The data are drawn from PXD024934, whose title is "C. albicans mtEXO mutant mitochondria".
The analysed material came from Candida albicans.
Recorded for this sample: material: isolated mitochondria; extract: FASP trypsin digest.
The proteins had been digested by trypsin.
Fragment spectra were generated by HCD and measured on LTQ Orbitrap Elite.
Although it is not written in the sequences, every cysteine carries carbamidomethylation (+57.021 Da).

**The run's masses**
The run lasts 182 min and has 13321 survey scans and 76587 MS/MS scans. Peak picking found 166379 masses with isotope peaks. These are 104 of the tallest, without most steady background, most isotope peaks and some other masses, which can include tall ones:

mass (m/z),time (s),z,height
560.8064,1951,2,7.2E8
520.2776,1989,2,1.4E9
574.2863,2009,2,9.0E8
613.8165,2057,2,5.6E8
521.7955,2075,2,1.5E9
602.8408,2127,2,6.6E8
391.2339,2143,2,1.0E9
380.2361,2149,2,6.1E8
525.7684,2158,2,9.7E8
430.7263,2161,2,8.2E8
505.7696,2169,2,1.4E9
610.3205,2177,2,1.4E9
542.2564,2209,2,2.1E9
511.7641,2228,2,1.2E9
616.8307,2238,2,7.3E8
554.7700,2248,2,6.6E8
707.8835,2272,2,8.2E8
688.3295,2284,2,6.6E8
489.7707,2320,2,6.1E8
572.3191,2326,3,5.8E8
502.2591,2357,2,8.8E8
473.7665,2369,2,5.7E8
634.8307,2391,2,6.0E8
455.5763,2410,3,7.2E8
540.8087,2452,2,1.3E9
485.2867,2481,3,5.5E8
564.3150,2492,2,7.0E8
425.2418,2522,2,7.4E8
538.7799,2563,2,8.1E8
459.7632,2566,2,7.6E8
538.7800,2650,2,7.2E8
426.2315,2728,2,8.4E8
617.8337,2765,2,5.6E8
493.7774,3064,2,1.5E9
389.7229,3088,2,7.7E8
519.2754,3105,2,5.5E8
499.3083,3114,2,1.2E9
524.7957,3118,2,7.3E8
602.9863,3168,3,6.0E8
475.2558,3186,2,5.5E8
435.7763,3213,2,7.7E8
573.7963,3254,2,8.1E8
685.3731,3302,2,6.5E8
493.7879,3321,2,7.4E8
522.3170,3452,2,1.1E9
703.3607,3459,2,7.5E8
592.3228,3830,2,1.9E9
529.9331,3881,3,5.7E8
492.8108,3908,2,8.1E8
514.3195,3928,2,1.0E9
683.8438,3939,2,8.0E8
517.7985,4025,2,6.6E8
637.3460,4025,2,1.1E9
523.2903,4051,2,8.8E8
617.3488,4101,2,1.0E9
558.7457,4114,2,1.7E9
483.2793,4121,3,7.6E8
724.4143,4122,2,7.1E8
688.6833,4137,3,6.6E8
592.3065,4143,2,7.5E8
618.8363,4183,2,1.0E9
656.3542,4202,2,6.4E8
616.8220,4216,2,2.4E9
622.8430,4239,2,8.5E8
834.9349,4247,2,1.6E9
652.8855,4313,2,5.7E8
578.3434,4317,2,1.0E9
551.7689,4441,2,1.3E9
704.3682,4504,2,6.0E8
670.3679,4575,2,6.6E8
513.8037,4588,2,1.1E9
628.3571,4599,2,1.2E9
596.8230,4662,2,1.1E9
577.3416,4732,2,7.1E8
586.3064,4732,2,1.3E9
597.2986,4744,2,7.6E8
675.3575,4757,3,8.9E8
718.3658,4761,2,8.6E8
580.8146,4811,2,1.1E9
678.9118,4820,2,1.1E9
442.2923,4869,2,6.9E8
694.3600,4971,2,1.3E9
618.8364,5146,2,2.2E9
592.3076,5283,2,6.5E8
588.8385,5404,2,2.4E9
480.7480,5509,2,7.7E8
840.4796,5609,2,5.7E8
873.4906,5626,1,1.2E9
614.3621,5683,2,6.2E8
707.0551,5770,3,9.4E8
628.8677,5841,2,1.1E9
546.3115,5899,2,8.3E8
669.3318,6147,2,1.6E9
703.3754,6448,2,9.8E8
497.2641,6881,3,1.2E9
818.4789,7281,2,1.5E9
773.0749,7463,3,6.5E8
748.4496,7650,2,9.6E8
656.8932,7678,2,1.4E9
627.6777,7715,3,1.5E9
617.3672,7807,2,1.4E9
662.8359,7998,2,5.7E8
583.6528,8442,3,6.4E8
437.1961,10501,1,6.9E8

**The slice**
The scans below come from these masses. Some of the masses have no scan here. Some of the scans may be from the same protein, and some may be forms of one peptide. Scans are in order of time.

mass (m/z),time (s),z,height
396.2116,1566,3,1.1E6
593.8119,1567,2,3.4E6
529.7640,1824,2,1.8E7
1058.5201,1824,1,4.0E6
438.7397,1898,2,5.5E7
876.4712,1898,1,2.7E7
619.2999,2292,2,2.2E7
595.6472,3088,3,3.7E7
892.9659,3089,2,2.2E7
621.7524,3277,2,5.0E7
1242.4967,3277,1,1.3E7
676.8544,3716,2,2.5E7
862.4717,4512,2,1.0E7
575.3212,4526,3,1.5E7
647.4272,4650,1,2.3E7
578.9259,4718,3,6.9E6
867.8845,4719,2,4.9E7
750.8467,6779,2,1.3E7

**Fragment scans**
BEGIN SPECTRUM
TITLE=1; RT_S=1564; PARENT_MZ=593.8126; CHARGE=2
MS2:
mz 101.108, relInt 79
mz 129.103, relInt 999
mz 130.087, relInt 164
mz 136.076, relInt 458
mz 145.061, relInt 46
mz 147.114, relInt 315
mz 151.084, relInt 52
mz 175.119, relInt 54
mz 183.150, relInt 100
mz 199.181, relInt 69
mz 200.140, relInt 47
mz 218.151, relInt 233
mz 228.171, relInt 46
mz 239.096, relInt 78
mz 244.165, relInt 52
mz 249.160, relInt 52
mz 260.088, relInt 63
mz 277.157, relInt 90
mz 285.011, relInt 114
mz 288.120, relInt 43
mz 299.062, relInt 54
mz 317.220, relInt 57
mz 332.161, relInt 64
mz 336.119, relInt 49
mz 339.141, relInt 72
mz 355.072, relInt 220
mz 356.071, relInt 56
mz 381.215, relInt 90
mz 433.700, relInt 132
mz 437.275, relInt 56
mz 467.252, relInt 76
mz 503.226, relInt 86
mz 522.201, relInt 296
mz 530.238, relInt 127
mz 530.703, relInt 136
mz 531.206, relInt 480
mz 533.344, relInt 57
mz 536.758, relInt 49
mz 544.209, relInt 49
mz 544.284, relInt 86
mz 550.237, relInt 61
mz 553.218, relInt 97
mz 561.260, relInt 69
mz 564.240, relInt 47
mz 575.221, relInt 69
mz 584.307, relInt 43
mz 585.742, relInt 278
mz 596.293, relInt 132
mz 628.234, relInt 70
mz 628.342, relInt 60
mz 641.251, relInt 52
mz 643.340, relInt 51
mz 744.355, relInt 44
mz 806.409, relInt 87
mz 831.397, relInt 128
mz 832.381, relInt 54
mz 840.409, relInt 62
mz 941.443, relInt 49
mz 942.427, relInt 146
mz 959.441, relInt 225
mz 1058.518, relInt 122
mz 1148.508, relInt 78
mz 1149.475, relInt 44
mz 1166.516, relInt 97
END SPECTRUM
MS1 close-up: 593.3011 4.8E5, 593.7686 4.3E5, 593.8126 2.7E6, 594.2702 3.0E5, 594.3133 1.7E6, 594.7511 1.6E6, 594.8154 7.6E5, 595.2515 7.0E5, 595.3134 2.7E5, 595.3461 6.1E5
Top hit: KVQSAEYYAK (almost certain)
From: Large ribosomal subunit protein uL13 (RPL16A, Q5AB87)
Identified fragments: 147.114: y1 +K; 218.151: y2 +A; 381.215: y3 +Y; 544.284: y4 +Y; 744.355: y6 +AE; 831.397: y7 +S; 959.441: y8 +Q; 1058.518: y9 +V; 228.171: b2 +KV; 643.340: b6; 806.409: b7 +Y; 129.103: y1-H2O; 130.087: y1-NH3; 200.140: y2-H2O; 941.443: y8-H2O; 942.427: y8-NH3; 101.108: a1; 288.120: internal-SAE; 136.076: imm Y

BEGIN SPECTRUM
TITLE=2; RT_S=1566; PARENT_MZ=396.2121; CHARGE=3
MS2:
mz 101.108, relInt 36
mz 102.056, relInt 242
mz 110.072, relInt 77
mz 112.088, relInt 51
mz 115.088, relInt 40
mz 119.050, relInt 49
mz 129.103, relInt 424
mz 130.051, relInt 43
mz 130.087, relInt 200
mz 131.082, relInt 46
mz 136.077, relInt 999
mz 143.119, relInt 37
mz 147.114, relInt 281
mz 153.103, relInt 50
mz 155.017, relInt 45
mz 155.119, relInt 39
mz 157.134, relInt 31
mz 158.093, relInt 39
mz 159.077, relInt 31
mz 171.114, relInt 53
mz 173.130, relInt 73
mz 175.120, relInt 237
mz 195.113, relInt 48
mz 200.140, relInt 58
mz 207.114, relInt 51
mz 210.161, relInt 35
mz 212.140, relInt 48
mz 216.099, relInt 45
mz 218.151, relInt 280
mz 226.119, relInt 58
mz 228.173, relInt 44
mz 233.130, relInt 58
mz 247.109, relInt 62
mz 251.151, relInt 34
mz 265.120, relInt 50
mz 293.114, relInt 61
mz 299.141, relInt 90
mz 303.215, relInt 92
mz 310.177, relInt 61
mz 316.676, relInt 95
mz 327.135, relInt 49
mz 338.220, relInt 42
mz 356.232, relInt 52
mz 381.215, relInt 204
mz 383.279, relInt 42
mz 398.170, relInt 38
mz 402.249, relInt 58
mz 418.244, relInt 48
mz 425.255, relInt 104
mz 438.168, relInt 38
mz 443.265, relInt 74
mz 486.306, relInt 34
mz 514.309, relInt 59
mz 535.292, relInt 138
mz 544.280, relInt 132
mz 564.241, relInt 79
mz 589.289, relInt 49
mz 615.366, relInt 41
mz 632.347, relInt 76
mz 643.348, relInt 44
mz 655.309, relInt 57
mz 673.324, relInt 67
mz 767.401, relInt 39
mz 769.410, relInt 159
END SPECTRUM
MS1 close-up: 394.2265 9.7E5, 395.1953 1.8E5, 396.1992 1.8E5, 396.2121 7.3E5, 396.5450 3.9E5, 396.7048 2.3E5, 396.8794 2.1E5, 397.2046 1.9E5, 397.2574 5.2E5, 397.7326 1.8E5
Same neutral mass as scan 1, in a different charge state and at about the same time. Recurring here: that scan's b2, b6, y1, y2, y3 and y4.
Top hit: KVQSAEYYAK (almost certain)
From: Large ribosomal subunit protein uL13 (RPL16A, Q5AB87)
Identified fragments: 147.114: y1 +K; 218.151: y2 +A; 381.215: y3 +Y; 544.280: y4 +Y; 673.324: y5 +E; 228.173: b2 +KV; 356.232: b3 +Q; 443.265: b4 +S; 643.348: b6 +AE; 129.103: y1-H2O; 130.087: y1-NH3; 200.140: y2-H2O; 655.309: y5-H2O; 210.161: b2-H2O; 338.220: b3-H2O; 425.255: b4-H2O; 101.108: a1; 131.082: internal-SA-CO; 159.077: internal-SA; 216.099: internal-QS; 265.120: internal-EY-CO; 293.114: internal-EY; 299.141: internal-YY-CO; 327.135: internal-YY; 102.056: imm E; 136.077: imm Y

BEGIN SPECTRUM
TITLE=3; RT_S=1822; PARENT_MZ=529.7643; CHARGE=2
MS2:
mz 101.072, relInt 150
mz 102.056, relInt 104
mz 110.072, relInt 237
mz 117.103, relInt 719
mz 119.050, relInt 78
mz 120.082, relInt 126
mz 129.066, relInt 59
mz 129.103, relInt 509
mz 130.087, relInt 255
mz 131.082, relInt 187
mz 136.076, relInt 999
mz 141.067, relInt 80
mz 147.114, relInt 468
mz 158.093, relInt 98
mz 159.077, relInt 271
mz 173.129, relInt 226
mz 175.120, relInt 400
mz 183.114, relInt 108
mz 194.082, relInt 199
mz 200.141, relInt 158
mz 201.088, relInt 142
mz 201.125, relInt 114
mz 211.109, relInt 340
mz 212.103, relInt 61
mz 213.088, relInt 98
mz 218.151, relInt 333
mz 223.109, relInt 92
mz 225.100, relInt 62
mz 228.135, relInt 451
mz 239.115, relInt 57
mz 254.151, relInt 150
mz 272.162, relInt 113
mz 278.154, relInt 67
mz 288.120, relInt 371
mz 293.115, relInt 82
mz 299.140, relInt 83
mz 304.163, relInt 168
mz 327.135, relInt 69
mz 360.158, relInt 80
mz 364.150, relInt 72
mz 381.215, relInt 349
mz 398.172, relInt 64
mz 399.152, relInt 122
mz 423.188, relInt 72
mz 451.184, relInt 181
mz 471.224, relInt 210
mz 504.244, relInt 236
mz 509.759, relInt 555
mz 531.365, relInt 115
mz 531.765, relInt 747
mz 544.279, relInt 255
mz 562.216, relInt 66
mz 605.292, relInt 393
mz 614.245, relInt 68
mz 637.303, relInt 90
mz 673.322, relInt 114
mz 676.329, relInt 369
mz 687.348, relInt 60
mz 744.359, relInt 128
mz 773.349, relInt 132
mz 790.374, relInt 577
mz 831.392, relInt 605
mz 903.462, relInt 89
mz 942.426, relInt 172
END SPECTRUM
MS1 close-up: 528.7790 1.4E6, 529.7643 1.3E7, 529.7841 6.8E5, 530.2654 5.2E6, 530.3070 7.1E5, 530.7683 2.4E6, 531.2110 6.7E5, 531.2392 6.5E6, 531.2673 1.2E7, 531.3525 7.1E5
Against scan 1, this peptide measures about 128.10 Da lighter. The peaks in common include scan 1's y1, y2, y3, y4, y6 and y7.
Top hit: VQSAEYYAK (almost certain)
From: Large ribosomal subunit protein uL13 (RPL16A, Q5AB87)
Identified fragments: 147.114: y1 +K; 218.151: y2 +A; 381.215: y3 +Y; 544.279: y4 +Y; 673.322: y5 +E; 744.359: y6 +A; 831.392: y7 +S; 228.135: b2 +VQ; 129.103: y1-H2O; 130.087: y1-NH3; 201.125: y2-NH3; 942.426: y8-NH3; 471.224: y8-H2O++; 211.109: b2-NH3; 200.141: a2; 288.120: internal-SAE; 364.150: internal-AEY; 398.172: internal-YYA; 451.184: internal-SAEY; 101.072: imm Q; 102.056: imm E; 136.076: imm Y

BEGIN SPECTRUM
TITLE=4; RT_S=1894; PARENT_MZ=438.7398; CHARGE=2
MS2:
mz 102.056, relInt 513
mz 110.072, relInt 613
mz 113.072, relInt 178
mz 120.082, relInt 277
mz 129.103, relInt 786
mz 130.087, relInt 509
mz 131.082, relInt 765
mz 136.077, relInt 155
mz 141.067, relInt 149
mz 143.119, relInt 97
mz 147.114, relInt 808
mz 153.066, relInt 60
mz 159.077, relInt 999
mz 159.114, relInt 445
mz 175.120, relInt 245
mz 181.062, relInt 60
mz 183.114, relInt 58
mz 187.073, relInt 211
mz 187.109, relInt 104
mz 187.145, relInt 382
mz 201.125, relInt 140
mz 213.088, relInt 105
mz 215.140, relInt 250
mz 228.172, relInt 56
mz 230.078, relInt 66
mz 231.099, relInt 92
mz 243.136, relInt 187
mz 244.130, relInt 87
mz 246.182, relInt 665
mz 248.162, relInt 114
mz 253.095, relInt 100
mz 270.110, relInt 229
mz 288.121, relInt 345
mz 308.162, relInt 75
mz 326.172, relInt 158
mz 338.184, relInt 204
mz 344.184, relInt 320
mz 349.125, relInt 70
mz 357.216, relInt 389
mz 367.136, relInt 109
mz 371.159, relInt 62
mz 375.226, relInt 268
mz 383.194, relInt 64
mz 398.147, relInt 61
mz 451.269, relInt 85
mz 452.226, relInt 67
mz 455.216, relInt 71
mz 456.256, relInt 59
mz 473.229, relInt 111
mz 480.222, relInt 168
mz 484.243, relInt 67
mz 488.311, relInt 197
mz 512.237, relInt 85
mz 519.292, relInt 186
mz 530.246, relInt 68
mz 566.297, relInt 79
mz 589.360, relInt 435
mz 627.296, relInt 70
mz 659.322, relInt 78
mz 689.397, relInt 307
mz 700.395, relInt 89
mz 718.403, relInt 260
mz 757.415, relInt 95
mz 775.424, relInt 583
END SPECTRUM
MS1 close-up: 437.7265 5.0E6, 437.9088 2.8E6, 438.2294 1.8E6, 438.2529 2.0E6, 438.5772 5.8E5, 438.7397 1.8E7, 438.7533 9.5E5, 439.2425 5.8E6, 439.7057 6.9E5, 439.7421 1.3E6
Top hit: TGETIEVK (almost certain)
From: Succinate dehydrogenase assembly factor 2, mitochondrial (CAALFM_C108690WA, A0A1D8PEE2)
Identified fragments: 147.114: y1 +K; 246.182: y2 +V; 375.226: y3 +E; 488.311: y4 +I; 589.360: y5 +T; 718.403: y6 +E; 775.424: y7 +G; 159.077: b2 +TG; 288.121: b3 +E; 129.103: y1-H2O; 130.087: y1-NH3; 228.172: y2-H2O; 357.216: y3-H2O; 700.395: y6-H2O; 757.415: y7-H2O; 141.067: b2-H2O; 270.110: b3-H2O; 371.159: b4-H2O; 484.243: b5-H2O; 131.082: a2; 187.073: internal-GE; 187.145: internal-TI-CO; 213.088: internal-ET-H2O; 215.140: internal-TI; 231.099: internal-ET; 243.136: internal-IE; 326.172: internal-ETI-H2O; 344.184: internal-ETI; 473.229: internal-ETIE; 102.056: imm E

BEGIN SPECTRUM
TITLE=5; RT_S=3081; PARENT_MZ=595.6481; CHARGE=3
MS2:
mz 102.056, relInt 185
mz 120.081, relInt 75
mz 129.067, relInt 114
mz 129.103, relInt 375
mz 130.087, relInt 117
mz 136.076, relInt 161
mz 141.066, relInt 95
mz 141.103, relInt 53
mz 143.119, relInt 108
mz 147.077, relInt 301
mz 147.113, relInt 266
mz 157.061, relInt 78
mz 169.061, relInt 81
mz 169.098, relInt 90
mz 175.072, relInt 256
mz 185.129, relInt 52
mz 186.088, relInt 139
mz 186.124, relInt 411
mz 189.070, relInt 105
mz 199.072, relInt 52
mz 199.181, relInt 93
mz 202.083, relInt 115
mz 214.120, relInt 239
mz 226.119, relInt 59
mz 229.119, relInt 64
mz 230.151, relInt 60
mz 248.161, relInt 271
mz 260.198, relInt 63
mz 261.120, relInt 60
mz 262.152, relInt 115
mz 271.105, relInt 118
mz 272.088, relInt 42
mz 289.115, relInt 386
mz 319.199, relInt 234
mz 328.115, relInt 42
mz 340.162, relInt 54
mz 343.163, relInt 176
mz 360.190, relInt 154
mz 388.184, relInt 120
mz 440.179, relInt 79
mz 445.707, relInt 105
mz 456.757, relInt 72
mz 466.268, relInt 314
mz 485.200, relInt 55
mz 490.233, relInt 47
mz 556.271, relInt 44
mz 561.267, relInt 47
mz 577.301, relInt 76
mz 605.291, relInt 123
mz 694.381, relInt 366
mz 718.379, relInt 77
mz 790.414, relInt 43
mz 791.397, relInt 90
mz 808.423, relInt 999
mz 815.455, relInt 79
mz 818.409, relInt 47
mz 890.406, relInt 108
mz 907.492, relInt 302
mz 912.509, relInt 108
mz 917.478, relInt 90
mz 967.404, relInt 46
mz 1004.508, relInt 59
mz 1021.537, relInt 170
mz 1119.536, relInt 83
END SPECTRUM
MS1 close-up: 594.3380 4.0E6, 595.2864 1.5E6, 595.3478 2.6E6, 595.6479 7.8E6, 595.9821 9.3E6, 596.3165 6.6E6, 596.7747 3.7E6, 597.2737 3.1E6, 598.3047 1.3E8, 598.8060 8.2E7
Top hit: ANYGKPQNPPIDTEIK (highly likely)
From: Succinate dehydrogenase assembly factor 2, mitochondrial (CAALFM_C108690WA, A0A1D8PEE2)
Identified fragments: 147.113: y1 +K; 260.198: y2 +I; 815.455: y7; 912.509: y8 +P; 456.757: y8++; 186.088: b2 +AN; 129.103: y1-H2O; 130.087: y1-NH3; 169.061: b2-NH3; 102.056: imm E; 136.076: imm Y

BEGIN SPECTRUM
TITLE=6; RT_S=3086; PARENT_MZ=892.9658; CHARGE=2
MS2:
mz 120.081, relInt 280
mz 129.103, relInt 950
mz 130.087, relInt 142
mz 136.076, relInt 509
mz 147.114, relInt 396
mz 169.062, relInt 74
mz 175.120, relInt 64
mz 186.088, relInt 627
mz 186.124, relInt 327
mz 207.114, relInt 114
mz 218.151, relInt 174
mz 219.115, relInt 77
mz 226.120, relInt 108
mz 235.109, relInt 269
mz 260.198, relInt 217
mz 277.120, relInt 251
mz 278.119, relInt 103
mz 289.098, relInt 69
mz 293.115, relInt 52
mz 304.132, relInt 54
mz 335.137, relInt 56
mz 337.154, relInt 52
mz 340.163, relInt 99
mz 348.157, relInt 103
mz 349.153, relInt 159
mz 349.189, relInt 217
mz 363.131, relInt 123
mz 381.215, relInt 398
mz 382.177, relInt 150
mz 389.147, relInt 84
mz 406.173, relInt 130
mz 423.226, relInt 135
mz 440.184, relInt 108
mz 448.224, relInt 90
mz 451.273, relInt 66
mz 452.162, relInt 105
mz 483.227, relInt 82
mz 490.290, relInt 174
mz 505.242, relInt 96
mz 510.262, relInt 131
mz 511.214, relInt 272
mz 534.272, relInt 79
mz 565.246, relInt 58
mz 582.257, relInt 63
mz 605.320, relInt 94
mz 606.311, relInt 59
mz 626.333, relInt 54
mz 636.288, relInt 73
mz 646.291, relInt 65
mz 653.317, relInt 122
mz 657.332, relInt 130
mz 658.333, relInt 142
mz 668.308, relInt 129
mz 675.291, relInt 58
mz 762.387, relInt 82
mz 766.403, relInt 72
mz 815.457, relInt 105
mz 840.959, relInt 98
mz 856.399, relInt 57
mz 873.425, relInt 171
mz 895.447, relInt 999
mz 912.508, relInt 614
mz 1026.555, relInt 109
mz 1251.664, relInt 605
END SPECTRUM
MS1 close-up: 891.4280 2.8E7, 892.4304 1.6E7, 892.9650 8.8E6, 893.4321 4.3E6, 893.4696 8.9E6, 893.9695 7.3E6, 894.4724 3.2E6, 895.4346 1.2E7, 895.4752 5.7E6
The same neutral mass as scan 5, at another charge and at about the same time. Shared peaks include that scan's b2, y1, y2, y7 and y8.
Top hit: ANYGKPQNPPIDTEIK (almost certain)
From: Succinate dehydrogenase assembly factor 2, mitochondrial (CAALFM_C108690WA, A0A1D8PEE2)
Identified fragments: 147.114: y1 +K; 260.198: y2 +I; 490.290: y4 +TE; 605.320: y5 +D; 815.457: y7 +PI; 912.508: y8 +P; 1026.555: y9 +N; 1251.664: y11 +PQ; 626.333: y11++; 186.088: b2 +AN; 349.153: b3 +Y; 406.173: b4 +G; 534.272: b5 +K; 873.425: b8 +PQN; 129.103: y1-H2O; 130.087: y1-NH3; 169.062: b2-NH3; 389.147: b4-NH3; 856.399: b8-NH3; 335.137: internal-NYG; 340.163: internal-PQN; 349.189: internal-YGK; 423.226: internal-PPID; 653.317: internal-PPIDTE; 136.076: imm Y

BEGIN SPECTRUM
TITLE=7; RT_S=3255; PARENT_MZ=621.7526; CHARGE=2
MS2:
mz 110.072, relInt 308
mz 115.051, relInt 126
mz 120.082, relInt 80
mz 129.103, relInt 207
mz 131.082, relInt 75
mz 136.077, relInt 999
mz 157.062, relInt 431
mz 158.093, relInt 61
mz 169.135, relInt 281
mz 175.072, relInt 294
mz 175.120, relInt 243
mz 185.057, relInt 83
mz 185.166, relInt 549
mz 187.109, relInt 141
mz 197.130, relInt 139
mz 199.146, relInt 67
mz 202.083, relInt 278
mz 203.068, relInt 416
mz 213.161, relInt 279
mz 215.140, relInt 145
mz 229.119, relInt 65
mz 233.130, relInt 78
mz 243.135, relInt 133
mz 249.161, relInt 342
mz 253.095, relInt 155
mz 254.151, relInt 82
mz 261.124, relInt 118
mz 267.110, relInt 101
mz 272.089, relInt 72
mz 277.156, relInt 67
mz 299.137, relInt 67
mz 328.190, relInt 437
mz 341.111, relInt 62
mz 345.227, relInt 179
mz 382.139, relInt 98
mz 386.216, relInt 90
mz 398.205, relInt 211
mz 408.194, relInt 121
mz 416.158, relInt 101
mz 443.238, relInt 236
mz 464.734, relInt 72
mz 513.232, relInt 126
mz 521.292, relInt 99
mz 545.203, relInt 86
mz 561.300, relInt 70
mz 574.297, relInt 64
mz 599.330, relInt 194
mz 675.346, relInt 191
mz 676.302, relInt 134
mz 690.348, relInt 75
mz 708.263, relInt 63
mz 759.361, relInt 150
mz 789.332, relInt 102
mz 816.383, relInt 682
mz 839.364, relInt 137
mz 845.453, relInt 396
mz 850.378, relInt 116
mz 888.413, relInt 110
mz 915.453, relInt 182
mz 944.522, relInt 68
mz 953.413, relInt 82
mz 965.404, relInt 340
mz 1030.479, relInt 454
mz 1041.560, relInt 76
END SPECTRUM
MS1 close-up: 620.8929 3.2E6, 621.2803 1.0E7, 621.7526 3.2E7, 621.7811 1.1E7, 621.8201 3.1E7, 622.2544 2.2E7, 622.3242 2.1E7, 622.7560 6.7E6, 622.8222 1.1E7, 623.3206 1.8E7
Top hit: SDSNYYDHEI (almost certain)
From: NADH-ubiquinone oxidoreductase chain 3 (NAD3, Q9B8D1)
Identified fragments: 398.205: y3 +HEI; 513.232: y4 +D; 676.302: y5 +Y; 839.364: y6 +Y; 953.413: y7 +N; 203.068: b2 +SD; 243.135: y2-H2O; 185.057: b2-H2O; 272.089: b3-H2O; 175.072: a2; 382.139: internal-DHE; 416.158: internal-YDH; 545.203: internal-YDHE; 110.072: imm H; 136.077: imm Y

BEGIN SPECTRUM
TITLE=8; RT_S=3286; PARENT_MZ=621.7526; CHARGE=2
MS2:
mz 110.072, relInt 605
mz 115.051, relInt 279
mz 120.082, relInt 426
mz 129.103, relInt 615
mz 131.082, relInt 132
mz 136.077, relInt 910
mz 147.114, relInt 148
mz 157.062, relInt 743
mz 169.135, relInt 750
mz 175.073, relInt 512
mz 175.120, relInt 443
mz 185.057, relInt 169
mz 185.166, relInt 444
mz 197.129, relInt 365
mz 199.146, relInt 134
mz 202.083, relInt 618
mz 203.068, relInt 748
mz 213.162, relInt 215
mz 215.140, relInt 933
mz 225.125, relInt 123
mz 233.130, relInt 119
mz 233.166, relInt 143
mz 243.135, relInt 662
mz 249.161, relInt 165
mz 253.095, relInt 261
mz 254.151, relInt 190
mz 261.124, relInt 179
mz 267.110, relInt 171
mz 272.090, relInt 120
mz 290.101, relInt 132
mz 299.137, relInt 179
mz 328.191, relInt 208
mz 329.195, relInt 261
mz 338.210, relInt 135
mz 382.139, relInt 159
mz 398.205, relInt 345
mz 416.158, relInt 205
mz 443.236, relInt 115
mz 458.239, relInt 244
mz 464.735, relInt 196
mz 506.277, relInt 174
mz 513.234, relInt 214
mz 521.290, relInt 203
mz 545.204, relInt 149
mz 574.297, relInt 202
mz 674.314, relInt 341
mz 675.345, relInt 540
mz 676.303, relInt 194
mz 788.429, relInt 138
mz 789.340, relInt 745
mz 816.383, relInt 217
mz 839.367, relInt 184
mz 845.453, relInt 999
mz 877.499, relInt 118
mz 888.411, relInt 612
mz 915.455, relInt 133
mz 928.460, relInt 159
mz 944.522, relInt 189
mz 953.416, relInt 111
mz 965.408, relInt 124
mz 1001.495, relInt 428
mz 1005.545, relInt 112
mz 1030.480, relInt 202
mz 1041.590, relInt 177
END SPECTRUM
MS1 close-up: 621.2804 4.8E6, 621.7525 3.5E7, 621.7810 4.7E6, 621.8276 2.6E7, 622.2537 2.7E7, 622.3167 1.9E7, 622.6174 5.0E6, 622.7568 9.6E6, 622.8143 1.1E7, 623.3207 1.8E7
Same precursor as scan 7. Recurring here: scan 7's b2, y3, y4, y5, y6 and y7.
Top hit: SDSNYYDHEI (almost certain)
From: NADH-ubiquinone oxidoreductase chain 3 (NAD3, Q9B8D1)
Identified fragments: 398.205: y3 +HEI; 513.234: y4 +D; 676.303: y5 +Y; 839.367: y6 +Y; 953.416: y7 +N; 203.068: b2 +SD; 290.101: b3 +S; 243.135: y2-H2O; 185.057: b2-H2O; 272.090: b3-H2O; 175.073: a2; 382.139: internal-DHE; 416.158: internal-YDH; 545.204: internal-YDHE; 110.072: imm H; 136.077: imm Y
Probable second peptide in the scan: VLDVGCGVGGPGR, 2+, precursor 621.82. Ions: 175.120: y1; 213.162: b2; 328.191: b3; 329.195: y3; 443.236: y5; 816.383: y9; 915.455: y10; 1030.480: y11

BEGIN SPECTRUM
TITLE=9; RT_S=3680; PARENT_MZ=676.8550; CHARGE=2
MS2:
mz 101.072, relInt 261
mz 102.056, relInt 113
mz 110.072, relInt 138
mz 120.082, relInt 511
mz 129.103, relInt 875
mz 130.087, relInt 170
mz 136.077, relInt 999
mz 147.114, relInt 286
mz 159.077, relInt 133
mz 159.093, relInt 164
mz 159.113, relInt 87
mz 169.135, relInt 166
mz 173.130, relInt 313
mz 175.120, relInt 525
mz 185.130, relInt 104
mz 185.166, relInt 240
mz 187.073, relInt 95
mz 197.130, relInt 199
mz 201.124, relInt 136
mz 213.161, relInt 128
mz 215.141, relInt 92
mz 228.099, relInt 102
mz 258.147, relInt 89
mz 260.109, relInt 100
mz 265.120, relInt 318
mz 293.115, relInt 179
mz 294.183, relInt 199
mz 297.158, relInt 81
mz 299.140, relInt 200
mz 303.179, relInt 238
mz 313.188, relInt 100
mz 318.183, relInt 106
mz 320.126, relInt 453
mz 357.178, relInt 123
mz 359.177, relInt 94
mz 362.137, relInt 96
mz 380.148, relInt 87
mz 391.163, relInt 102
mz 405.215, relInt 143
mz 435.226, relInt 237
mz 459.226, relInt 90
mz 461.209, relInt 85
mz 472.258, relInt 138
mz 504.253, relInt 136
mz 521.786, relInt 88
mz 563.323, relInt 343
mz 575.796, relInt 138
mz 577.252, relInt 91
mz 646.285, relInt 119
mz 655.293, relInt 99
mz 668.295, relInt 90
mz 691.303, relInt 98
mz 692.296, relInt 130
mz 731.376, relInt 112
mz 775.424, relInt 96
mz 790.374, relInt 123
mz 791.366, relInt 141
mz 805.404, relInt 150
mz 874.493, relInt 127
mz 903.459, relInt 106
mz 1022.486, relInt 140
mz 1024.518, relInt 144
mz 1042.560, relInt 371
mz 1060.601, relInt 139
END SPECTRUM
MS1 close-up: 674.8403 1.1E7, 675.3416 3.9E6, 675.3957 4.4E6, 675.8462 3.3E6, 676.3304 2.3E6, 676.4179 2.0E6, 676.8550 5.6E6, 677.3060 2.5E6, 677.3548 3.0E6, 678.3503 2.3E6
Top hit: YESVVEKLEEK (almost certain)
From: Large ribosomal subunit protein uL13 (RPL16A, Q5AB87)
Identified fragments: 147.114: y1 +K; 775.424: y6; 874.493: y7 +V; 1060.601: y9 +SV; 293.115: b2 +YE; 380.148: b3 +S; 129.103: y1-H2O; 130.087: y1-NH3; 258.147: y2-H2O; 362.137: b3-H2O; 461.209: b4-H2O; 265.120: a2; 102.056: imm E; 136.077: imm Y

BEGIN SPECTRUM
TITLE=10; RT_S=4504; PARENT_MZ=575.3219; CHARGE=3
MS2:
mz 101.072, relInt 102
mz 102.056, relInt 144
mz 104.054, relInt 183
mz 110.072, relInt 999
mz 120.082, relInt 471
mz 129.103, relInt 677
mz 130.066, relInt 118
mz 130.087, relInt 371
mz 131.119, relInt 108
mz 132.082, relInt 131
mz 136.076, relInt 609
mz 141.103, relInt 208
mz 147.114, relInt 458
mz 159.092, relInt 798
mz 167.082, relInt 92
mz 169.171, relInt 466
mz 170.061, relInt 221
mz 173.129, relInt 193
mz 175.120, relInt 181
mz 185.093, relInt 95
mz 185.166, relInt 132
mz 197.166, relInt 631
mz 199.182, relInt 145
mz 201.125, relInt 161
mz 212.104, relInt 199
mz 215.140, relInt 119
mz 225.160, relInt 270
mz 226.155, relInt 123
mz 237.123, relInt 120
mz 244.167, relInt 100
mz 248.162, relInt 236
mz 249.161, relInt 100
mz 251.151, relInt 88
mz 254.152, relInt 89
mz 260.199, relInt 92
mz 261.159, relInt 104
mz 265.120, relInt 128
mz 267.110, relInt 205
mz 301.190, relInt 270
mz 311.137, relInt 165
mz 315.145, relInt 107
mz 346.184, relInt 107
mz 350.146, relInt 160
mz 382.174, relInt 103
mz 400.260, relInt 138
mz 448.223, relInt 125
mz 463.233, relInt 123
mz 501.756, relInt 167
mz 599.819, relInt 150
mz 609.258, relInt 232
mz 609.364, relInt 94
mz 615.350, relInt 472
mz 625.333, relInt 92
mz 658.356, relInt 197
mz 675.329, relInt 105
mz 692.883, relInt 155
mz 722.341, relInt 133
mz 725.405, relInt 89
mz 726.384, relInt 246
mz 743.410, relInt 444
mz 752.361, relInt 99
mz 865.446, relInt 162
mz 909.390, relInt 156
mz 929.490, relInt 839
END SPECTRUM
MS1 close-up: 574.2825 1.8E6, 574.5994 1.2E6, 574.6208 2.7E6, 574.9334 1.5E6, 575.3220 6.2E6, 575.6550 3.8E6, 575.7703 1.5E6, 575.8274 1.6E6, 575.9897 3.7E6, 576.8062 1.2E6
Top hit: KPNPGEELHITFITK (almost certain)
From: Adrenodoxin (YAH1, A0A1D8PJS2)
Identified fragments: 147.114: y1 +K; 248.162: y2 +T; 609.364: y5 +TFI; 692.883: y12++; 226.155: b2 +KP; 752.361: b7; 865.446: b8 +L; 501.756: b9++ +H; 129.103: y1-H2O; 130.087: y1-NH3; 599.819: b11-H2O++; 102.056: imm E; 110.072: imm H; 120.082: imm F

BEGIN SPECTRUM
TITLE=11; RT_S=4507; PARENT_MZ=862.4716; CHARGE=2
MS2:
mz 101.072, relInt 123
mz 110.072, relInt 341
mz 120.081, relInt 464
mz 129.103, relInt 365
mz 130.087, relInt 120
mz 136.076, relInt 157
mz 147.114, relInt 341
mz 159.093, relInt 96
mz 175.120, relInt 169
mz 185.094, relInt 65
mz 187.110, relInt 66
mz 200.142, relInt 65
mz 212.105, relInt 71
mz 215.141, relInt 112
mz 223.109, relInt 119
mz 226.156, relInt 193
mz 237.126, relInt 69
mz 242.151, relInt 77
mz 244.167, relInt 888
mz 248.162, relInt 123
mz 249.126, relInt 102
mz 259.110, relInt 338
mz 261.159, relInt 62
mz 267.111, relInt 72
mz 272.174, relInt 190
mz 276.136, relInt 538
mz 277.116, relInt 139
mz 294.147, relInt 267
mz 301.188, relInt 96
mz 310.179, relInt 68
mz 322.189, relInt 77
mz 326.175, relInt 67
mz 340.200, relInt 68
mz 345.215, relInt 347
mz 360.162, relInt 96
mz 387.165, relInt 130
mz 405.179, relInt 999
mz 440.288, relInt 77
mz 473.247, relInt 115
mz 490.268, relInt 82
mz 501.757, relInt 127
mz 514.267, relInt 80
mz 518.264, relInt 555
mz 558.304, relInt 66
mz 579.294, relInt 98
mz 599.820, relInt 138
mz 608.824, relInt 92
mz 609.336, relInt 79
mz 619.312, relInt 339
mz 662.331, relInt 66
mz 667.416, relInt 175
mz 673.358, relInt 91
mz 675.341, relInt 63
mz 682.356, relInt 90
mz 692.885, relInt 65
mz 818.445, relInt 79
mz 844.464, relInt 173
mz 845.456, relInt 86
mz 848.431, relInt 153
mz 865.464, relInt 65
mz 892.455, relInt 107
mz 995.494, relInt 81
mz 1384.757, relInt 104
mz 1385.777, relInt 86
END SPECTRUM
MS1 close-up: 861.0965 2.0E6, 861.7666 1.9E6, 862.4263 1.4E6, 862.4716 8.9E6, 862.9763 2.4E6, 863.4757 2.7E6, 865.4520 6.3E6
The same neutral mass as scan 10, in a different charge state and at about the same time. Shared peaks include scan 10's b2, b9++, y1, y2 and y12++.
Top hit: KPNPGEELHITFITK (highly likely)
From: Adrenodoxin (YAH1, A0A1D8PJS2)
Identified fragments: 147.114: y1 +K; 248.162: y2 +T; 1384.757: y12; 692.885: y12++; 226.156: b2 +KP; 340.200: b3 +N; 501.757: b9++; 558.304: b10++ +I; 608.824: b11++ +T; 682.356: b12++ +F; 129.103: y1-H2O; 130.087: y1-NH3; 322.189: b3-H2O; 599.820: b11-H2O++; 673.358: b12-H2O++; 110.072: imm H; 120.081: imm F

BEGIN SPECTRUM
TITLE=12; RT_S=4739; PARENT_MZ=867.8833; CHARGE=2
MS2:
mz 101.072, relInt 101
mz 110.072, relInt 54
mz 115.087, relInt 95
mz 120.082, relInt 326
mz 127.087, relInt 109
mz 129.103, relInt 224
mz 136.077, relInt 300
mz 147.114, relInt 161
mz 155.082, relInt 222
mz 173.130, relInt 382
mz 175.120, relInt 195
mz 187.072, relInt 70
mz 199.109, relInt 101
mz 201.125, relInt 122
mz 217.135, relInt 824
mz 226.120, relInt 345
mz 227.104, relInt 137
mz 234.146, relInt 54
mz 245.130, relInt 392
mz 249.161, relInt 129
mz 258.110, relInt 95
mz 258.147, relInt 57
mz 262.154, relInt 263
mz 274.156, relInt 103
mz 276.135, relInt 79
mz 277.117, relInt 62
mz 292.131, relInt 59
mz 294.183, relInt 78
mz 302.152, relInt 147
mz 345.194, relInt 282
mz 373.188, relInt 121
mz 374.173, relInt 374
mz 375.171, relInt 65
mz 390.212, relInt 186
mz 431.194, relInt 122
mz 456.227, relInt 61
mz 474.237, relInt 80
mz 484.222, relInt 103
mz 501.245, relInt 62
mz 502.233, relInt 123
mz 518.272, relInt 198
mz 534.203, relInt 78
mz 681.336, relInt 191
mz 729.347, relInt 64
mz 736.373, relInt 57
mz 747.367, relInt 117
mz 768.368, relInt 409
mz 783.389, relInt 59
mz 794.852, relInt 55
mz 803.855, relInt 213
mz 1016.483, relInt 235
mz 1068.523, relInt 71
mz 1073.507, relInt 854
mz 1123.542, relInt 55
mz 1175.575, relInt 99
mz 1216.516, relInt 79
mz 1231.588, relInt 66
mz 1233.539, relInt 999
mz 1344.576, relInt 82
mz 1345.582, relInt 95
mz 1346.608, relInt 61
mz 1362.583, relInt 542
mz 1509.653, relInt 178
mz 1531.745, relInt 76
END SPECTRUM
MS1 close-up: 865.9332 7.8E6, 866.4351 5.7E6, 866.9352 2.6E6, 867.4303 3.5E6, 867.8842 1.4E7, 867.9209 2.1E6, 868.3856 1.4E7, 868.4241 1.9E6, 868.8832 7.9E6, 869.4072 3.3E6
Top hit: AGPFECGFTSYQQSR (almost certain)
From: NADH-ubiquinone oxidoreductase chain 3 (NAD3, Q9B8D1)
Identified fragments: 175.120: y1 +R; 262.154: y2 +S; 390.212: y3 +Q; 518.272: y4 +Q; 681.336: y5 +Y; 768.368: y6 +S; 1016.483: y8 +FT; 1073.507: y9 +G; 1233.539: y10 +C; 1362.583: y11 +E; 1509.653: y12 +F; 803.855: y13++ +P; 226.120: b3 +AGP; 373.188: b4 +F; 502.233: b5 +E; 501.245: y4-NH3; 1216.516: y10-NH3; 1344.576: y11-H2O; 794.852: y13-H2O++; 484.222: b5-H2O; 101.072: a2; 345.194: a4; 474.237: a5; 127.087: internal-GP-CO; 155.082: internal-GP; 217.135: internal-PF-CO; 245.130: internal-PF; 292.131: internal-YQ; 302.152: internal-GPF; 374.173: internal-PFE; 431.194: internal-GPFE; 534.203: internal-PFEC; 120.082: imm F; 136.077: imm Y; 1345.582: y11-H2O M+1

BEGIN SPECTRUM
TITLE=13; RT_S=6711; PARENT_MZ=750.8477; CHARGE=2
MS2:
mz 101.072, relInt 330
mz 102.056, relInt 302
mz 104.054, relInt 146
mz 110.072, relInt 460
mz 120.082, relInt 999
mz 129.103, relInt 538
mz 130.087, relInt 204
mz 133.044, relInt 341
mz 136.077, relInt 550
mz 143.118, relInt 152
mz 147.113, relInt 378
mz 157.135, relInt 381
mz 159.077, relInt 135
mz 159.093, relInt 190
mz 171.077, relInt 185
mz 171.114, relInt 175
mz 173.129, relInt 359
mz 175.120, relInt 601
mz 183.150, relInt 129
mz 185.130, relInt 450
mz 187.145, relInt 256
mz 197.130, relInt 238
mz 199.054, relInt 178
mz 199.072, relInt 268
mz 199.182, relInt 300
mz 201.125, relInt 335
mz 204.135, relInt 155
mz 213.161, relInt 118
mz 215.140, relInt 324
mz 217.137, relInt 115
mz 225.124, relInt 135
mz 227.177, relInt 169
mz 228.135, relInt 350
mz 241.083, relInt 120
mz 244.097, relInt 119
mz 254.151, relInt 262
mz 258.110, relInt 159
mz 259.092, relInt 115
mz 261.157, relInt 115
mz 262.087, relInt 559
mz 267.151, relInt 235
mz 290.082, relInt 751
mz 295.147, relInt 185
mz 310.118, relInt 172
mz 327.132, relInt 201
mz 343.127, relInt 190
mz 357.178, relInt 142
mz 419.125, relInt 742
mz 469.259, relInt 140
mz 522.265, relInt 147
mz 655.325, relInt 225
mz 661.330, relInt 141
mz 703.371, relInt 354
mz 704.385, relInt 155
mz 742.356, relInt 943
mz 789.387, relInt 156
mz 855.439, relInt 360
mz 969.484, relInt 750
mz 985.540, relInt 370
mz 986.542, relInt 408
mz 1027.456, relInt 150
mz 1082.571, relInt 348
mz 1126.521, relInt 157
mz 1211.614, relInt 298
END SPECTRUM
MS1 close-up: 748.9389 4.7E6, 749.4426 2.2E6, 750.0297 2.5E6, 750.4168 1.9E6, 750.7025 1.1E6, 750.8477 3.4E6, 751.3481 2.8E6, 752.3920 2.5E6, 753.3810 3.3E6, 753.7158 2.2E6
Top hit: CEELNISGEFFR (almost certain)
From: Large ribosomal subunit protein uL13 (RPL16A, Q5AB87)
Identified fragments: 175.120: y1 +R; 469.259: y3 +FF; 655.325: y5 +GE; 742.356: y6 +S; 855.439: y7 +I; 969.484: y8 +N; 1082.571: y9 +L; 1211.614: y10 +E; 290.082: b2 +CE; 419.125: b3 +E; 133.044: a1; 262.087: a2; 357.178: internal-ELN; 102.056: imm E; 120.082: imm F

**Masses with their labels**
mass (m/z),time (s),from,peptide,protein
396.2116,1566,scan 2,KVQSAEYYAK,RPL16A
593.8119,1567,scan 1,KVQSAEYYAK,RPL16A
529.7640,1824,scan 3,VQSAEYYAK,RPL16A
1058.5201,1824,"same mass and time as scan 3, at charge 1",VQSAEYYAK,RPL16A
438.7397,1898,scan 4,TGETIEVK,"Succinate dehydrogenase assembly factor 2, mitochondrial (A0A1D8PEE2)"
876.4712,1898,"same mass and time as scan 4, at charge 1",TGETIEVK,"Succinate dehydrogenase assembly factor 2, mitochondrial (A0A1D8PEE2)"
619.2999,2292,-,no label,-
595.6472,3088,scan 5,ANYGKPQNPPIDTEIK,"Succinate dehydrogenase assembly factor 2, mitochondrial (A0A1D8PEE2)"
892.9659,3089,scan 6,ANYGKPQNPPIDTEIK,"Succinate dehydrogenase assembly factor 2, mitochondrial (A0A1D8PEE2)"
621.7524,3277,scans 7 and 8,SDSNYYDHEI,NAD3
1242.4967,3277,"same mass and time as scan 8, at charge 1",SDSNYYDHEI,NAD3
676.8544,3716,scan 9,YESVVEKLEEK,RPL16A
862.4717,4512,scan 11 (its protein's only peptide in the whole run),KPNPGEELHITFITK,YAH1 (rests on one peptide)
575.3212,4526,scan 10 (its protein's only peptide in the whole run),KPNPGEELHITFITK,YAH1 (rests on one peptide)
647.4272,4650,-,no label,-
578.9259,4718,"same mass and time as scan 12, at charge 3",AGPFECGFTSYQQSR,NAD3
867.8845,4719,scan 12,AGPFECGFTSYQQSR,NAD3
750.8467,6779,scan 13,CEELNISGEFFR,RPL16A

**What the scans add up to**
- Scans 1, 2, 3, 9 and 13: 4 peptides of Large ribosomal subunit protein uL13 (RPL16A, Q5AB87). These scans cover residues 39-50, 150-160 and 162-171 of its 200 residues.
- Scans 4, 5 and 6: 2 peptides of Succinate dehydrogenase assembly factor 2, mitochondrial (CAALFM_C108690WA, A0A1D8PEE2). These scans cover residues 22-37 and 46-53 of its 155 residues.
- Scans 7, 8 and 12: 2 peptides of NADH-ubiquinone oxidoreductase chain 3 (NAD3, Q9B8D1). These scans cover residues 33-47 and 120-129 of its 129 residues.